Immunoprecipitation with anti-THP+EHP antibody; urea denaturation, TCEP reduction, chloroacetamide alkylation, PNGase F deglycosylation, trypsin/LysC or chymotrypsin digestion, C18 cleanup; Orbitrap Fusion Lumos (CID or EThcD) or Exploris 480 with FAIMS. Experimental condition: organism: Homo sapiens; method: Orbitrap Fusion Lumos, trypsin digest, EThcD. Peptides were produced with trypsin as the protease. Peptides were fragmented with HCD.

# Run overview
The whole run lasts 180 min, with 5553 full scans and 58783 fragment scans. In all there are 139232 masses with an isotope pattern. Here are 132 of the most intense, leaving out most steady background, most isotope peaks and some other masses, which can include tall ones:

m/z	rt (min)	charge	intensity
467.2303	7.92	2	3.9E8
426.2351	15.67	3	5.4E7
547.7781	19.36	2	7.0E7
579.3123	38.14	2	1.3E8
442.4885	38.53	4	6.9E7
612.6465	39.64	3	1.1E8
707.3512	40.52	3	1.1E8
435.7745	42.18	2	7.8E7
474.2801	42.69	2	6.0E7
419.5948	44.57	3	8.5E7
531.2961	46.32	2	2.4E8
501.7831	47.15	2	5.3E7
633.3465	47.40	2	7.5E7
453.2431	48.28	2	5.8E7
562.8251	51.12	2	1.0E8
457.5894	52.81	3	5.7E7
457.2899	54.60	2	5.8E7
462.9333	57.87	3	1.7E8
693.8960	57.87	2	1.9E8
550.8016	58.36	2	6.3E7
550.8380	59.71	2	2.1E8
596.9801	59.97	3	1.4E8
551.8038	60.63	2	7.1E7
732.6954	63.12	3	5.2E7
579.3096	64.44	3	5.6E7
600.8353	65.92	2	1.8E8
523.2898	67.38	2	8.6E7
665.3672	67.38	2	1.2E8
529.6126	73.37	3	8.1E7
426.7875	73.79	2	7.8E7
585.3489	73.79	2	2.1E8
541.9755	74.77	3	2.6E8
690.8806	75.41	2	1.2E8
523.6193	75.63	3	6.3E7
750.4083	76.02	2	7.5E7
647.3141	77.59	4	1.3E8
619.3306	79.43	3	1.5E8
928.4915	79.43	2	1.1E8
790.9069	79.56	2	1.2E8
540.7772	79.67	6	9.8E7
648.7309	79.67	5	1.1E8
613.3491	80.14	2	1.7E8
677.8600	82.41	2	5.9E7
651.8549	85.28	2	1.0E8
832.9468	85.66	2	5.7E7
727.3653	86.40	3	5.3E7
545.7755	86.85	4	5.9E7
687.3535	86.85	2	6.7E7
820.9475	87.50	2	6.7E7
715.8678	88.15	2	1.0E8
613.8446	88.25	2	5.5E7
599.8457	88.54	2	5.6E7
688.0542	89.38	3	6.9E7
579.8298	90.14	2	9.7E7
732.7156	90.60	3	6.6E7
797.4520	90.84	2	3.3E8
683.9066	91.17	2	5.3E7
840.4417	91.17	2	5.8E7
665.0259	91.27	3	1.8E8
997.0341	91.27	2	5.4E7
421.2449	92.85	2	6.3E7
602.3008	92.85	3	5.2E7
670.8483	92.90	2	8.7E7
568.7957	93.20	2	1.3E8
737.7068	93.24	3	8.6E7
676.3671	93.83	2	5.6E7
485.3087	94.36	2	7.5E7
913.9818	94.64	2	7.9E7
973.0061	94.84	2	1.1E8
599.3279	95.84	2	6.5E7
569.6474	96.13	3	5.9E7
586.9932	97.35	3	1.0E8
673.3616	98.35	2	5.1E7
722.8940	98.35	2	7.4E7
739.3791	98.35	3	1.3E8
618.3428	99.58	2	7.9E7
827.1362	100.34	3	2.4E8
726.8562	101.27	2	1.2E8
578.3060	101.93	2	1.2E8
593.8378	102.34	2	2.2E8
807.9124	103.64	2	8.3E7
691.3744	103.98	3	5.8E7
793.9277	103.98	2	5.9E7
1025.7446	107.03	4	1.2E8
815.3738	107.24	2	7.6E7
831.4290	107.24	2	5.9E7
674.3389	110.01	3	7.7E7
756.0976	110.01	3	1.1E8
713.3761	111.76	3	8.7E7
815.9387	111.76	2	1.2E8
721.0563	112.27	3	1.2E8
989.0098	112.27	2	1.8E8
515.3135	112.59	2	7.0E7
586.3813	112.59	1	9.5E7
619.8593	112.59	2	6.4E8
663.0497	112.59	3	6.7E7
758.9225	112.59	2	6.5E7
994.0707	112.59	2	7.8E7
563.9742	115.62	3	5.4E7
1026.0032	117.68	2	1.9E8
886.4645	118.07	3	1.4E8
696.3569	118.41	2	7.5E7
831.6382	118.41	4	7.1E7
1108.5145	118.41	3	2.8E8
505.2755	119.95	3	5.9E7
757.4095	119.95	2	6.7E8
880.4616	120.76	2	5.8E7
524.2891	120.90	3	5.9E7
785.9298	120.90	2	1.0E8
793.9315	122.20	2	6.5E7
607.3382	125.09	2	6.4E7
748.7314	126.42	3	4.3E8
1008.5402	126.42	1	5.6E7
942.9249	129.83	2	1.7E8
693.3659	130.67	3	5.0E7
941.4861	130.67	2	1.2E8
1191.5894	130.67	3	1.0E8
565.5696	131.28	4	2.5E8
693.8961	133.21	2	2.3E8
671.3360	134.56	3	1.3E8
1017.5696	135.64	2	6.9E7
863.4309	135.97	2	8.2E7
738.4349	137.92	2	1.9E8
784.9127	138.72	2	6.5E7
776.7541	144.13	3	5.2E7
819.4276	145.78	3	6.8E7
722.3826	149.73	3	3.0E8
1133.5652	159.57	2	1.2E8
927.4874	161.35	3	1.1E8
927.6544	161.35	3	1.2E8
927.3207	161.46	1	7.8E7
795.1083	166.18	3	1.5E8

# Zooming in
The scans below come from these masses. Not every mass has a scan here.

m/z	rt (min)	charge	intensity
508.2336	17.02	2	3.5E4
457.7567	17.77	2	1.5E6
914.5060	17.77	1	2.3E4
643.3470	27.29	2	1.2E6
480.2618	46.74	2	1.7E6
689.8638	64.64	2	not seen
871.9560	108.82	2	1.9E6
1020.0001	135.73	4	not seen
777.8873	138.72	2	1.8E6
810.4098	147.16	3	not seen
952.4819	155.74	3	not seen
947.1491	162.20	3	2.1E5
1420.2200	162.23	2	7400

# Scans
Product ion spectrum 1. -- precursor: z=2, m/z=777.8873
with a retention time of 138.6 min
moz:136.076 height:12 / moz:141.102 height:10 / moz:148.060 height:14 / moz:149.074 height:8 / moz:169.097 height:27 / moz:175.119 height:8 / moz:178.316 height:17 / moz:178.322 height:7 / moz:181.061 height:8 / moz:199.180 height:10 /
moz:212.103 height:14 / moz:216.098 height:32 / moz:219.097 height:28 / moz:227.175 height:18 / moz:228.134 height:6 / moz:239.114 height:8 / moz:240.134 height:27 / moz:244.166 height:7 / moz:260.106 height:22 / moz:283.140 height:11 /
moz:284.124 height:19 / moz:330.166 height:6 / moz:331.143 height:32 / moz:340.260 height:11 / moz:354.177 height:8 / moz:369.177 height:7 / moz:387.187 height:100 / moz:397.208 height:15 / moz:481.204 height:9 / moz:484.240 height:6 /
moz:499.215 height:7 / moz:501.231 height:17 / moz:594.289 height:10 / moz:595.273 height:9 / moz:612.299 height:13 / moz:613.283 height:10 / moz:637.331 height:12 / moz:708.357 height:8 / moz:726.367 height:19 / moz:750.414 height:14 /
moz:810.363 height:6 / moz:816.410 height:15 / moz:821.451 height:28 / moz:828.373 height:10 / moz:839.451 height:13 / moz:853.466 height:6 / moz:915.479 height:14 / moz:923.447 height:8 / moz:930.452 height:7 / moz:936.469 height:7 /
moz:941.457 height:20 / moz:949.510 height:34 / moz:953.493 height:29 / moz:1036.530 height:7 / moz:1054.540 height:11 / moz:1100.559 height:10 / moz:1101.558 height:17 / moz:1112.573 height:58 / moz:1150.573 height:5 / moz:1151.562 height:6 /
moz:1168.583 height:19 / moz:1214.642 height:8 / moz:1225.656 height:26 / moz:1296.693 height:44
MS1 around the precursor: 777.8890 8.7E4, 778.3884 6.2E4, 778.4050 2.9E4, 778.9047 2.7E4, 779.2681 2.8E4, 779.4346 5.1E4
Labelled peaks: y1 = 148.06, b2 = 216.10, y2 = 219.10, internal-PAA = 240.13, internal-NPA = 283.14, internal-PDA = 284.12, internal-LSE = 330.17, internal-NPAA = 354.18, y4-H2O = 369.18, y4 = 387.19, internal-PDAL = 397.21, b5-H2O = 481.20, internal-PDALS = 484.24, b5 = 499.22, y5 = 501.23, b6-H2O = 594.29, b6-NH3 = 595.27, b6 = 612.30, internal-PDALSE = 613.28, b8-H2O = 810.36, b8 = 828.37, b9-H2O = 923.45, b9 = 941.46, b10-H2O = 1036.53, b10 = 1054.54, b11-H2O = 1150.57, b11-NH3 = 1151.56, b11 = 1168.58
Potential peptides:
1. SQPDALSELLNPAAE | 90%

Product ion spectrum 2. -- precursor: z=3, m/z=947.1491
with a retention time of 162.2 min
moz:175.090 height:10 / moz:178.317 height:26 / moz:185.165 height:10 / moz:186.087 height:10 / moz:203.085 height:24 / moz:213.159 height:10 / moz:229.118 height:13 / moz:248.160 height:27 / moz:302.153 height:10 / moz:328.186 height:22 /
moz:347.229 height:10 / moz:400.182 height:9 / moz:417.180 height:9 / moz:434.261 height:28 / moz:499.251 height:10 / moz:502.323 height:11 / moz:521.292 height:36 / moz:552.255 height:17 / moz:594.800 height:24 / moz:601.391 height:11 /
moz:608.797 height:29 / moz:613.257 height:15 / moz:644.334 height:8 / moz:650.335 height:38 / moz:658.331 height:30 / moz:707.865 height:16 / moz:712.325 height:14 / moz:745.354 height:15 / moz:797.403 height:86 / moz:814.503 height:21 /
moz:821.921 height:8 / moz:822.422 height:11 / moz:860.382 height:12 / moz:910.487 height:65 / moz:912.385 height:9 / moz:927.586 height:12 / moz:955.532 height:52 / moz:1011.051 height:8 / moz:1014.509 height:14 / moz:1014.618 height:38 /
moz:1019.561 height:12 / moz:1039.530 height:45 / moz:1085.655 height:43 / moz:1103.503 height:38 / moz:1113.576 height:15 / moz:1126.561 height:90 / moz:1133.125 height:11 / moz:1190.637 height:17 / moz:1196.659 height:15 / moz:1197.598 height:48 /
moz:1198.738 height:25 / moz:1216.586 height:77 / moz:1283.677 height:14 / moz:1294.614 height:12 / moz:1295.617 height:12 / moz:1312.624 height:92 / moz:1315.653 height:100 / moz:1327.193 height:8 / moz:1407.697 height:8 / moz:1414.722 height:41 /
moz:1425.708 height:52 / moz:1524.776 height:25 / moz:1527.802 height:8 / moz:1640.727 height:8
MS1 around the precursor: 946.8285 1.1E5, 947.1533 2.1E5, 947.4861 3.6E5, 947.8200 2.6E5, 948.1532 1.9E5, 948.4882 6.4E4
Labelled peaks: a2 = 175.09, internal-LV-CO = 185.17, b2 = 203.09, internal-LV = 213.16, internal-LD = 229.12, y2 = 248.16, b3 = 302.15, internal-DLV = 328.19, y3 = 347.23, b4 = 417.18, y4 = 434.26, y5 = 521.29, b10++ = 552.26, b11++ = 608.80, y6 = 650.34, b12++ = 658.33, b13++ = 707.87, b7 = 745.35, y7 = 797.40, b15++ = 821.92, b15++ isotope = 822.42, b8 = 860.38, y8 = 910.49, y9 = 1039.53, b10 = 1103.50, y10 = 1126.56, y11 = 1197.60, b11 = 1216.59, y12-H2O = 1294.61, y12-H2O isotope = 1295.62, y12 = 1312.62, b12 = 1315.65, y13-H2O = 1407.70, b13 = 1414.72, y13 = 1425.71, y14 = 1524.78, b14 = 1527.80
Potential peptides:
1. MAVDTNLDKDLVVLDASELFESSVTK | 95%

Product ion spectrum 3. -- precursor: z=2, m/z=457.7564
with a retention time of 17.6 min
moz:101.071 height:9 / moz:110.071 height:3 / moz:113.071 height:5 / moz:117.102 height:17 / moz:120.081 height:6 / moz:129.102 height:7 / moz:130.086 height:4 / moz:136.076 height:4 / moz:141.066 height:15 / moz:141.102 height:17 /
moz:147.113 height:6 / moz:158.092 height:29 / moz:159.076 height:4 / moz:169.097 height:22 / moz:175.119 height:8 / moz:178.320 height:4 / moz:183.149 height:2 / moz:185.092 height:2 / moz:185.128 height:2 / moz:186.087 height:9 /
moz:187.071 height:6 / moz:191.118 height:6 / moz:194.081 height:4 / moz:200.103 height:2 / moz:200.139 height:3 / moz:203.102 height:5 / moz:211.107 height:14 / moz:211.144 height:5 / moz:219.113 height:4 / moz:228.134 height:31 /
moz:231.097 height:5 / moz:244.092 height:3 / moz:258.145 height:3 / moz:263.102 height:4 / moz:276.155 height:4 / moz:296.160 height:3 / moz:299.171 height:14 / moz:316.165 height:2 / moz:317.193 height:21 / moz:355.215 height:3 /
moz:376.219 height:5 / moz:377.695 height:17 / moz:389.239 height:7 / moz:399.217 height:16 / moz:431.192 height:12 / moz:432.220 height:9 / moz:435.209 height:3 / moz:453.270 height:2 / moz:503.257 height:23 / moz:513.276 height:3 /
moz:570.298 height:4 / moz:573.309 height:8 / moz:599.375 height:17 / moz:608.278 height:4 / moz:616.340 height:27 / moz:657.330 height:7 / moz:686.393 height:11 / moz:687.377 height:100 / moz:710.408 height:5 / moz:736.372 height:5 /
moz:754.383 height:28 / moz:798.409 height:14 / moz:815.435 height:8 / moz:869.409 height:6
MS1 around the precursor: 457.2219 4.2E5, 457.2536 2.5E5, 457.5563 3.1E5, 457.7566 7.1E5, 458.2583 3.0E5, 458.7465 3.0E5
Labelled peaks: immonium Q = 101.07, y1-H2O = 129.10, y1-NH3 = 130.09, y1 = 147.11, a2 = 159.08, b2 = 187.07, y2-H2O = 258.15, y2 = 276.16, y6-H2O++ = 355.22, y3 = 389.24, y5 = 599.38, y6-NH3 = 710.41
Potential peptides:
1. ADQPIIEK with an M+1 precursor | 90%

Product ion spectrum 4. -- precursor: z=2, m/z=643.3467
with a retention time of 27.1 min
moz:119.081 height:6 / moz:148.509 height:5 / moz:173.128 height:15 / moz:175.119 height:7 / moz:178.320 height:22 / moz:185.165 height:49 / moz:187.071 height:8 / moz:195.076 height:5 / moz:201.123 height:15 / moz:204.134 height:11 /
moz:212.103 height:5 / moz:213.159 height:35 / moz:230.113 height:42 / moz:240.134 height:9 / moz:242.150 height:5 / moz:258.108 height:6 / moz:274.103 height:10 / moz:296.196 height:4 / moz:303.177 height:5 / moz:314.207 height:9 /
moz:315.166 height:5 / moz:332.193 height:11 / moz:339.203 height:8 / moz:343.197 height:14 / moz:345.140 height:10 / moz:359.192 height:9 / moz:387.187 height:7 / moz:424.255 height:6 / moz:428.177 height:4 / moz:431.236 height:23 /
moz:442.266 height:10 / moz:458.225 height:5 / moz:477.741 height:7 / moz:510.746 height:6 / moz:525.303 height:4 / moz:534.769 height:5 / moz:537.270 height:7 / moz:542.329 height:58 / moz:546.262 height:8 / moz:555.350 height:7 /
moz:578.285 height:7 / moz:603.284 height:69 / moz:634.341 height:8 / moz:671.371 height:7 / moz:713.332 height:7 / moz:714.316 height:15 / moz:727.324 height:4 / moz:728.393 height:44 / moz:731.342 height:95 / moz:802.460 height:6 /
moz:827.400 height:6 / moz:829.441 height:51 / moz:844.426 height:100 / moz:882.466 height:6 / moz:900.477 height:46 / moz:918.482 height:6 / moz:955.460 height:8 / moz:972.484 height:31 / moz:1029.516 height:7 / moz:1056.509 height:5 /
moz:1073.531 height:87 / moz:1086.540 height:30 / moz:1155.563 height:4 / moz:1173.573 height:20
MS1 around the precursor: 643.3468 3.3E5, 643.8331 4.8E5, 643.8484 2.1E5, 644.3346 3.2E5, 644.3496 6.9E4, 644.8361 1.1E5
Labelled peaks: internal-VT-CO = 173.13, y1 = 175.12, a2 = 185.17, internal-VT = 201.12, internal-TQ-H2O = 212.10, b2 = 213.16, internal-TQ = 230.11, internal-QL = 242.15, b3-H2O = 296.20, y2 = 303.18, b3 = 314.21, internal-TQL = 343.20, b4-H2O = 424.26, y3 = 431.24, b4 = 442.27, y8-H2O++ = 477.74, y9++ = 537.27, y4 = 546.26, b5 = 555.35, y10-NH3++ = 578.29, y5 = 603.28, p-H2O++ = 634.34, y6-H2O = 713.33, y6-NH3 = 714.32, y6 = 731.34, y7-NH3 = 827.40, y7 = 844.43, y8-NH3 = 955.46, y8 = 972.48, y9-NH3 = 1056.51, y9 = 1073.53, y10-NH3 = 1155.56
Potential peptides:
1. LVTQLQGDQQR | 90%
2. LVTQIQGDQQR | 10%
Mass alone cannot separate the I and L versions.

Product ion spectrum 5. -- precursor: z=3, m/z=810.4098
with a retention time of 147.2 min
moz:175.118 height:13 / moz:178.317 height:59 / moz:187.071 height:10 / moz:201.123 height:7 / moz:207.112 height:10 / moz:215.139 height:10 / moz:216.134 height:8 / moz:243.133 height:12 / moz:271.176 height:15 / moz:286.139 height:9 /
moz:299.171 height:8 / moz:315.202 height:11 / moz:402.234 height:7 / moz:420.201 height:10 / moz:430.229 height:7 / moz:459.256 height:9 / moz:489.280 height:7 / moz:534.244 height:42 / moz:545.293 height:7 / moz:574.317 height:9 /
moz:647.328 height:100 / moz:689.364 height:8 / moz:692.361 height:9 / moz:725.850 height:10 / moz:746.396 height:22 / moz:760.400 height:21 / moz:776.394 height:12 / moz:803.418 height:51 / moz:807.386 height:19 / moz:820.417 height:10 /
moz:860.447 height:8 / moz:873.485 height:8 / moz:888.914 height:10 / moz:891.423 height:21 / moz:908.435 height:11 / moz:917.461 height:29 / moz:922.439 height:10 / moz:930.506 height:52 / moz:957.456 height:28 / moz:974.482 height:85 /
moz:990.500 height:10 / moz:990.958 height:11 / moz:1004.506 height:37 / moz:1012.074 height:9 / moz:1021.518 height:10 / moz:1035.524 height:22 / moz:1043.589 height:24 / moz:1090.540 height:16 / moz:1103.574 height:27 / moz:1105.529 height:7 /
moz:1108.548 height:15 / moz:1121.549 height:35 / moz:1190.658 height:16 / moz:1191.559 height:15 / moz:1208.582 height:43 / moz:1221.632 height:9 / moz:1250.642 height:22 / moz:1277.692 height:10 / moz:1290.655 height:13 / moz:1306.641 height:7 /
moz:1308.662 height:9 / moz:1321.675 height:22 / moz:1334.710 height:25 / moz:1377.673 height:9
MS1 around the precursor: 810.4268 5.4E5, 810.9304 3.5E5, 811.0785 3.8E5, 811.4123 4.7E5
Labelled peaks: y1 = 175.12, internal-LS = 201.12, internal-TL = 215.14, b2 = 216.13, y3 = 420.20, y4 = 534.24, b5 = 545.29, y5 = 647.33, b6 = 692.36, y6 = 746.40, y7 = 803.42, b7 = 807.39, b8 = 908.44, y8 = 917.46, y9-NH3 = 957.46, y9 = 974.48, y18-H2O++ = 990.50, b9 = 1021.52, b10-H2O = 1090.54, b10 = 1108.55, y10 = 1121.55, y11-NH3 = 1191.56, y11 = 1208.58, b11 = 1221.63, b12-H2O = 1290.66, b12 = 1308.66, y12 = 1321.68
Potential peptides:
1. SKDTLFDTLSLSFGNGVINNMR | 99%

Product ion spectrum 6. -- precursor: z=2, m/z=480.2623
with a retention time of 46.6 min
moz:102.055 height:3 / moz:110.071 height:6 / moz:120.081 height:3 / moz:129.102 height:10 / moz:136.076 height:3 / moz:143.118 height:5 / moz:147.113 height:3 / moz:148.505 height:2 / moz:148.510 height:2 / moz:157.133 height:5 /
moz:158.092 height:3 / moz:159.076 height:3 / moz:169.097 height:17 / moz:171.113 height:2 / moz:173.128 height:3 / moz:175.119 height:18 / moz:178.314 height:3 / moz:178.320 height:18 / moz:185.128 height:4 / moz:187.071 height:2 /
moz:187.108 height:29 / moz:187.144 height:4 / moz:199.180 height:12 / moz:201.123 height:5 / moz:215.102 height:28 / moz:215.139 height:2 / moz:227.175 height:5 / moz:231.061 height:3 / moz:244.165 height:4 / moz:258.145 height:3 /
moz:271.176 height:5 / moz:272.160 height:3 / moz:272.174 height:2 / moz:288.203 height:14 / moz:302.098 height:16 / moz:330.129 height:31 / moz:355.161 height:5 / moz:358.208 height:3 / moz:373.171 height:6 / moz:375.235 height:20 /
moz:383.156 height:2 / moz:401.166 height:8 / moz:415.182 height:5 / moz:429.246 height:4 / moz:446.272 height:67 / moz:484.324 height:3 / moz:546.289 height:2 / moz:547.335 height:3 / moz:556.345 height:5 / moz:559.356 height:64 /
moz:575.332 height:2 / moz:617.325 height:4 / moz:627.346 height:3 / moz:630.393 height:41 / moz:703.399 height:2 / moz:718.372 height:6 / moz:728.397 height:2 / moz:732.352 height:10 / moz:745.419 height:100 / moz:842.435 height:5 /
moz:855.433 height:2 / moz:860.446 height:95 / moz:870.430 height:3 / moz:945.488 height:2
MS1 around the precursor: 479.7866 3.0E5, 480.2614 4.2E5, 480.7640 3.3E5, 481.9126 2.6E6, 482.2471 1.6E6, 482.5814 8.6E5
Labelled peaks: internal-AL-CO = 157.13, y1-NH3 = 158.09, internal-AS = 159.08, internal-SI-CO = 173.13, y1 = 175.12, internal-AL = 185.13, internal-DA = 187.07, a2 = 187.11, internal-SI = 201.12, b2 = 215.10, internal-DD = 231.06, y2-NH3 = 271.18, internal-LAS = 272.16, y2 = 288.20, internal-DDA = 302.10, b3 = 330.13, y3-NH3 = 358.21, a4 = 373.17, y3 = 375.24, b4-H2O = 383.16, b4 = 401.17, internal-DDAL = 415.18, y4-NH3 = 429.25, y4 = 446.27, y5 = 559.36, y6 = 630.39, y7-NH3 = 728.40, y7 = 745.42, y8-H2O = 842.44, y8 = 860.45
Potential peptides:
1. VDDALASIR | 99%

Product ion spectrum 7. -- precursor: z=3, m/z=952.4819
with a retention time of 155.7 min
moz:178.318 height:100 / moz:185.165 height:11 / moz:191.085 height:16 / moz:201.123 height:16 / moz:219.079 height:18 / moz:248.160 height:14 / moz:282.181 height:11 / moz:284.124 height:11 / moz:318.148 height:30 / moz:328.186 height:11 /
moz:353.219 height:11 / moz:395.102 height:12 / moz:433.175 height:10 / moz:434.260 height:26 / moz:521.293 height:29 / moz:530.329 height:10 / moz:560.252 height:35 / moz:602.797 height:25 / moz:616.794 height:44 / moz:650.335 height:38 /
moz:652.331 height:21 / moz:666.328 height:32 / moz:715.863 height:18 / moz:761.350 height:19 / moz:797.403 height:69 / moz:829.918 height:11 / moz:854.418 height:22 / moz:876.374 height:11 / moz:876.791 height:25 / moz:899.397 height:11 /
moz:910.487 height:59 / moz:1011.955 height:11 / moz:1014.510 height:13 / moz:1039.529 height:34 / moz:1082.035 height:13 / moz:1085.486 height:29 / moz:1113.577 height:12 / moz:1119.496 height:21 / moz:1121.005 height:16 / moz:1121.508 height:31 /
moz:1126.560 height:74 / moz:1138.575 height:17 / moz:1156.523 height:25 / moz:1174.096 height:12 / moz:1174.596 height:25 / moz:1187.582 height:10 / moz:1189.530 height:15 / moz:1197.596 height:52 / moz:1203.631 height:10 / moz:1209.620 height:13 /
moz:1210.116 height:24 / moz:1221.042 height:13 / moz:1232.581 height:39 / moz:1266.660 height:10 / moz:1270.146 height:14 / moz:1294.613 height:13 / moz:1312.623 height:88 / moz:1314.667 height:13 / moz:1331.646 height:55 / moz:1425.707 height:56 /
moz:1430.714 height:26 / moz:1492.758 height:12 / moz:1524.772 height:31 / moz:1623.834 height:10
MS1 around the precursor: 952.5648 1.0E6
Relative to scan 2, the neutral mass is about 16.00 Da heavier. The peaks in common include scan 2's y7, y8, y9, y10, y11, y12, y13 and y14. Shifted by that mass: that scan's b2 to 219.08, b3 to 318.15, b4 to 433.18, b7 to 761.35, b8 to 876.37.
Labelled peaks: a2 = 191.09, internal-VT = 201.12, b2 = 219.08, y2 = 248.16, b3 = 318.15, internal-DLV = 328.19, b4 = 433.18, y4 = 434.26, y5 = 521.29, b10++ = 560.25, b11++ = 616.79, y6 = 650.34, b12++ = 666.33, b13++ = 715.86, b7 = 761.35, y7 = 797.40, b15++ = 829.92, b8 = 876.37, y8 = 910.49, y9 = 1039.53, b10 = 1119.50, y10 = 1126.56, y11 = 1197.60, b11 = 1232.58, y12-H2O = 1294.61, y12 = 1312.62, b12 = 1331.65, y13 = 1425.71, b13 = 1430.71, y14 = 1524.77, y15 = 1623.83
Potential peptides:
1. M[Oxidation]AVDTNLDKDLVVLDASELFESSVTK | 98%

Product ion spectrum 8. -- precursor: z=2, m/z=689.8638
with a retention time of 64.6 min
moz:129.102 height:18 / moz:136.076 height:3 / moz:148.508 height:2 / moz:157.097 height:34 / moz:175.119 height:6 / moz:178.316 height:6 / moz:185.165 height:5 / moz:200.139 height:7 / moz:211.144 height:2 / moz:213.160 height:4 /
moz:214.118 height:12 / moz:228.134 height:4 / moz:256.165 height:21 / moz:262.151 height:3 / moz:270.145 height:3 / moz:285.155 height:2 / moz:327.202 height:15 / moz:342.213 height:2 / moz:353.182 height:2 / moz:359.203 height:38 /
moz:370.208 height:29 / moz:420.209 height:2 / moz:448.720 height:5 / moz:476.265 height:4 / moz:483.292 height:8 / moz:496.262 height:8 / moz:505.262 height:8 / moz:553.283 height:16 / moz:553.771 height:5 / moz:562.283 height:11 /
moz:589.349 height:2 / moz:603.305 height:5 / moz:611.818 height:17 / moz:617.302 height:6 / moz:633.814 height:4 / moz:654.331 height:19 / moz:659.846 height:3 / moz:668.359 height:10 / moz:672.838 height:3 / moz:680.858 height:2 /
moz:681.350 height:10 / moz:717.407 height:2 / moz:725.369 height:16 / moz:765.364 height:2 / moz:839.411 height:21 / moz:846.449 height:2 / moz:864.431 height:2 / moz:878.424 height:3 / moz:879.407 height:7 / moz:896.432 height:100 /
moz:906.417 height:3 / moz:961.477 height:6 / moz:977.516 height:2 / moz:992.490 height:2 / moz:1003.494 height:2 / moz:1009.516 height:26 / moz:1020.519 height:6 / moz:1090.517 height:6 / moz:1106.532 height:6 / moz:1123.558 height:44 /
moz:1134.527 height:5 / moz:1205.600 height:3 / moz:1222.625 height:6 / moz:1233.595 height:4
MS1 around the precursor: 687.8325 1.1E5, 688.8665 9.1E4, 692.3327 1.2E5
Labelled peaks: a1 = 129.10, b1 = 157.10, y1 = 175.12, internal-NL-CO = 200.14, internal-VN = 214.12, internal-NL = 228.13, b2 = 256.17, y2 = 262.15, internal-NLG = 285.16, internal-VNL = 327.20, a3 = 342.21, b3-NH3 = 353.18, y3 = 359.20, b3 = 370.21, y8++ = 420.21, y9++ = 448.72, b4 = 483.29, y4 = 496.26, y10++ = 505.26, y5 = 553.28, y11-NH3++ = 553.77, y11++ = 562.28, y12-NH3++ = 603.31, y12++ = 611.82, y6 = 654.33, p-H2O++ = 680.86, p-NH3++ = 681.35, y7 = 725.37, y8 = 839.41, y9-H2O = 878.42, y9-NH3 = 879.41, y9 = 896.43, y10-NH3 = 992.49, b10-NH3 = 1003.49, y10 = 1009.52, b10 = 1020.52, y11-NH3 = 1106.53, y11 = 1123.56, y12-NH3 = 1205.60, y12 = 1222.63
Potential peptides:
1. [Carbamyl]-LVNLGNATGHPSR | 75%

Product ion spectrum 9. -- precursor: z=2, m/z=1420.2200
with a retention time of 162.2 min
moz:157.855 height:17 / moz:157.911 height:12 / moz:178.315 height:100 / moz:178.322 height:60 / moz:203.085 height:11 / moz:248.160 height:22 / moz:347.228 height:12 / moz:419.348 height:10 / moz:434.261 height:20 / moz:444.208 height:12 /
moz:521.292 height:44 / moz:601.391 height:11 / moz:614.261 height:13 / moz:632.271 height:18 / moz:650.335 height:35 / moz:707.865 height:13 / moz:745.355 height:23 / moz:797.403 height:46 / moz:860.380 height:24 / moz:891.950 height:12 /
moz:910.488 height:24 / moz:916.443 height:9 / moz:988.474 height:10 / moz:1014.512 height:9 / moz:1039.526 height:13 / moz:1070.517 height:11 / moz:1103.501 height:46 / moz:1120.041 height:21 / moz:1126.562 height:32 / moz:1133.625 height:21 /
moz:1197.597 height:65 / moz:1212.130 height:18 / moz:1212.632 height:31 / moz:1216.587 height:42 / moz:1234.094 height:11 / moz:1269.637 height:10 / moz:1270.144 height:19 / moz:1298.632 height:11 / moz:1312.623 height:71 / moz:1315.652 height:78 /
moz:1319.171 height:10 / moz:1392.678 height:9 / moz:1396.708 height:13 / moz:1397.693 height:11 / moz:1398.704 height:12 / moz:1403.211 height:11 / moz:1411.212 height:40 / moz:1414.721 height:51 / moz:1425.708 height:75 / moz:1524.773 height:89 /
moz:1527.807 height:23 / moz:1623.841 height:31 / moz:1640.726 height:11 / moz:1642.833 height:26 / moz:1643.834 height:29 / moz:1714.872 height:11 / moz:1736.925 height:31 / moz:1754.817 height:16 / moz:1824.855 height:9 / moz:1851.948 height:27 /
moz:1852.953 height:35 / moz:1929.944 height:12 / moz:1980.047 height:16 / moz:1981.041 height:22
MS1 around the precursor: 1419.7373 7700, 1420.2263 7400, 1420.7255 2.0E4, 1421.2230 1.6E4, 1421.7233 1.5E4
Same neutral mass as scan 2, at another charge and at about the same time. Shared peaks include scan 2's y7, y8, y9, y10, y11, y12, y13 and y14.
Labelled peaks: b2 = 203.09, y2 = 248.16, y3 = 347.23, y4 = 434.26, internal-DTNL = 444.21, y5 = 521.29, b6-H2O = 614.26, b6 = 632.27, y6 = 650.34, b13++ = 707.87, b7 = 745.36, y7 = 797.40, b8 = 860.38, b17-H2O++ = 891.95, y8 = 910.49, b9 = 988.47, y9 = 1039.53, b10 = 1103.50, y10 = 1126.56, y11 = 1197.60, y22++ = 1212.13, y22++ isotope = 1212.63, b11 = 1216.59, y23++ = 1269.64, y23++ isotope = 1270.14, b12-NH3 = 1298.63, y12 = 1312.62, b12 = 1315.65, y24++ = 1319.17, b13-H2O = 1396.71, b13-NH3 = 1397.69, b13-NH3 isotope = 1398.70, p-H2O++ = 1411.21, b13 = 1414.72, y13 = 1425.71, y14 = 1524.77, b14 = 1527.81, y15 = 1623.84, b15 = 1642.83, b15 isotope = 1643.83, y16 = 1736.93, y17 = 1851.95, y17 isotope = 1852.95, b18 = 1929.94, y18 = 1980.05, y18 isotope = 1981.04
Potential peptides:
1. MAVDTNLDKDLVVLDASELFESSVTK | 99%

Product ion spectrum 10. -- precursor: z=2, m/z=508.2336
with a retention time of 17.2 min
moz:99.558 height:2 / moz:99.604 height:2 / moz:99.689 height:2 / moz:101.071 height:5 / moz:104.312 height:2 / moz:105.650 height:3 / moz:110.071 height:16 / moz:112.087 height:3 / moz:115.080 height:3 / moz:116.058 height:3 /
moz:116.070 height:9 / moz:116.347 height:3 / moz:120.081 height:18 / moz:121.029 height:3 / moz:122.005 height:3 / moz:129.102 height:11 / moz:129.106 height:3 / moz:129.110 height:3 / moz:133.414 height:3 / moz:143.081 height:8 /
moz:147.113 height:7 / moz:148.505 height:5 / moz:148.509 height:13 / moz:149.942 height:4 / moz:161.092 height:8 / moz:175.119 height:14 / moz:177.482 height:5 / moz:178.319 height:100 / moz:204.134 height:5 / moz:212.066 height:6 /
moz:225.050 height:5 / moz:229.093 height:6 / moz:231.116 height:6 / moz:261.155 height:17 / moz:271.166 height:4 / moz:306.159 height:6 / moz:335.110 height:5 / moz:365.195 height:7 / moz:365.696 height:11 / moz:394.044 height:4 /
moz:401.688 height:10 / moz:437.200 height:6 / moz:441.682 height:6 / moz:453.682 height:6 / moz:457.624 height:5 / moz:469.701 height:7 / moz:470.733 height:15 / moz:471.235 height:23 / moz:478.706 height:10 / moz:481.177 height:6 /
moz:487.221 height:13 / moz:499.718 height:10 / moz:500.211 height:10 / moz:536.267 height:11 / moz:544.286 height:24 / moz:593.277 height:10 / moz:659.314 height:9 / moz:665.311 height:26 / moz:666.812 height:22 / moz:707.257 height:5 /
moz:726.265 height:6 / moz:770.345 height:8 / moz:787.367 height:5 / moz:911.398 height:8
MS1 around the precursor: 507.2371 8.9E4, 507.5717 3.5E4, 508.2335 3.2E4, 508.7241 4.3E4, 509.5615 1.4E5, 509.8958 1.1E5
Labelled peaks: immonium Q = 101.07, y1-H2O = 129.10, y1 = 147.11, y2 = 204.13, b2-NH3 = 212.07, b2 = 229.09, y3 = 261.16, p-NH3++ = 499.72, y5 = 544.29, y6 = 659.31, y7-NH3 = 770.35, y7 = 787.37
Potential peptides:
1. NNQDPWGGK | 99%

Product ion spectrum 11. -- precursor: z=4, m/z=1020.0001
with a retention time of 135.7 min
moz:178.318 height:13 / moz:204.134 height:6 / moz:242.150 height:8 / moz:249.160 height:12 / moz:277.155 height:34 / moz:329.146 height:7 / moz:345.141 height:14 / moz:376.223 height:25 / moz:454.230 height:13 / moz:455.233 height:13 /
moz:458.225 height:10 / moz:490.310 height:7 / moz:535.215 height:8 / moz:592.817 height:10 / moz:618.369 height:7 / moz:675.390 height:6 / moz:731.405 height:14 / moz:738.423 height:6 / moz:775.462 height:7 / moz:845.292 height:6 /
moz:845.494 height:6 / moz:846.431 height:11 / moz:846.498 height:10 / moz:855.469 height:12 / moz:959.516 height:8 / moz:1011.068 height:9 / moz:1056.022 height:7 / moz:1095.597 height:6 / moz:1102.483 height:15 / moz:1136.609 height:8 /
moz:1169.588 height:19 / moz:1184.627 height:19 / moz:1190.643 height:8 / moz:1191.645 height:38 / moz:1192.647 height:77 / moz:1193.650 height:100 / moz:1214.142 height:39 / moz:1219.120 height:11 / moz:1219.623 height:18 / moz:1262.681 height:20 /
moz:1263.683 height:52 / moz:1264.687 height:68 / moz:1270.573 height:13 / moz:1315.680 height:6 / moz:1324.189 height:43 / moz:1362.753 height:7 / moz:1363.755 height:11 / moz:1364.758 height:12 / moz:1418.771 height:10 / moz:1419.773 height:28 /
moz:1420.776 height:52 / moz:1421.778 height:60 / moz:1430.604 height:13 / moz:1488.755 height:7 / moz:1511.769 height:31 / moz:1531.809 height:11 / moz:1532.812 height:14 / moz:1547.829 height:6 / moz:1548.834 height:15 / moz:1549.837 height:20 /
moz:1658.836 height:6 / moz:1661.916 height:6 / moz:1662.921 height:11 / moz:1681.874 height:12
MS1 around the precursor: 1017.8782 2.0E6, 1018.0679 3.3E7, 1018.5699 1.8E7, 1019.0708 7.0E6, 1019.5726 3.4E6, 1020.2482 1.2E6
Labelled peaks: b3 = 345.14, internal-PQLD = 454.23, b4 = 458.23, y10++ = 592.82, y6 = 731.41, y7 = 846.43, y8 = 959.52, y18++ = 1056.02, b10 = 1102.48, y20++ = 1169.59, y10 = 1184.63, y21++ = 1219.12, y21++ isotope = 1219.62, b12 = 1270.57, y23-NH3++ = 1315.68, y23++ = 1324.19, b13 = 1430.60, y13 = 1511.77, y14 = 1658.84
Potential peptides:
1. SEQIKPGC[Carbamidomethyl]DSPAC[Carbamidomethyl]PLVNIDTVHFPTEPQLDSLVEQR | 90%

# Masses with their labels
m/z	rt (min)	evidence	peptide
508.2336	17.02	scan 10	NNQDPWGGK
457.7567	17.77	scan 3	ADQPIIEK with an M+1 precursor
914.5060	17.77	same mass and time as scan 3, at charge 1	ADQPIIEK with an M+1 precursor
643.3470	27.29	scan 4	LVTQLQGDQQR
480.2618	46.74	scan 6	VDDALASIR
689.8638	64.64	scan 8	[Carbamyl]-LVNLGNATGHPSR (uncertain)
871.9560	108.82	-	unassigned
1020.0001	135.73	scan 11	SEQIKPGC[Carbamidomethyl]DSPAC[Carbamidomethyl]PLVNIDTVHFPTEPQLDSLVEQR
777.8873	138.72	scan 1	SQPDALSELLNPAAE
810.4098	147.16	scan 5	SKDTLFDTLSLSFGNGVINNMR
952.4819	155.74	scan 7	M[Oxidation]AVDTNLDKDLVVLDASELFESSVTK
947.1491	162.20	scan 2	MAVDTNLDKDLVVLDASELFESSVTK
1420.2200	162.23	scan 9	MAVDTNLDKDLVVLDASELFESSVTK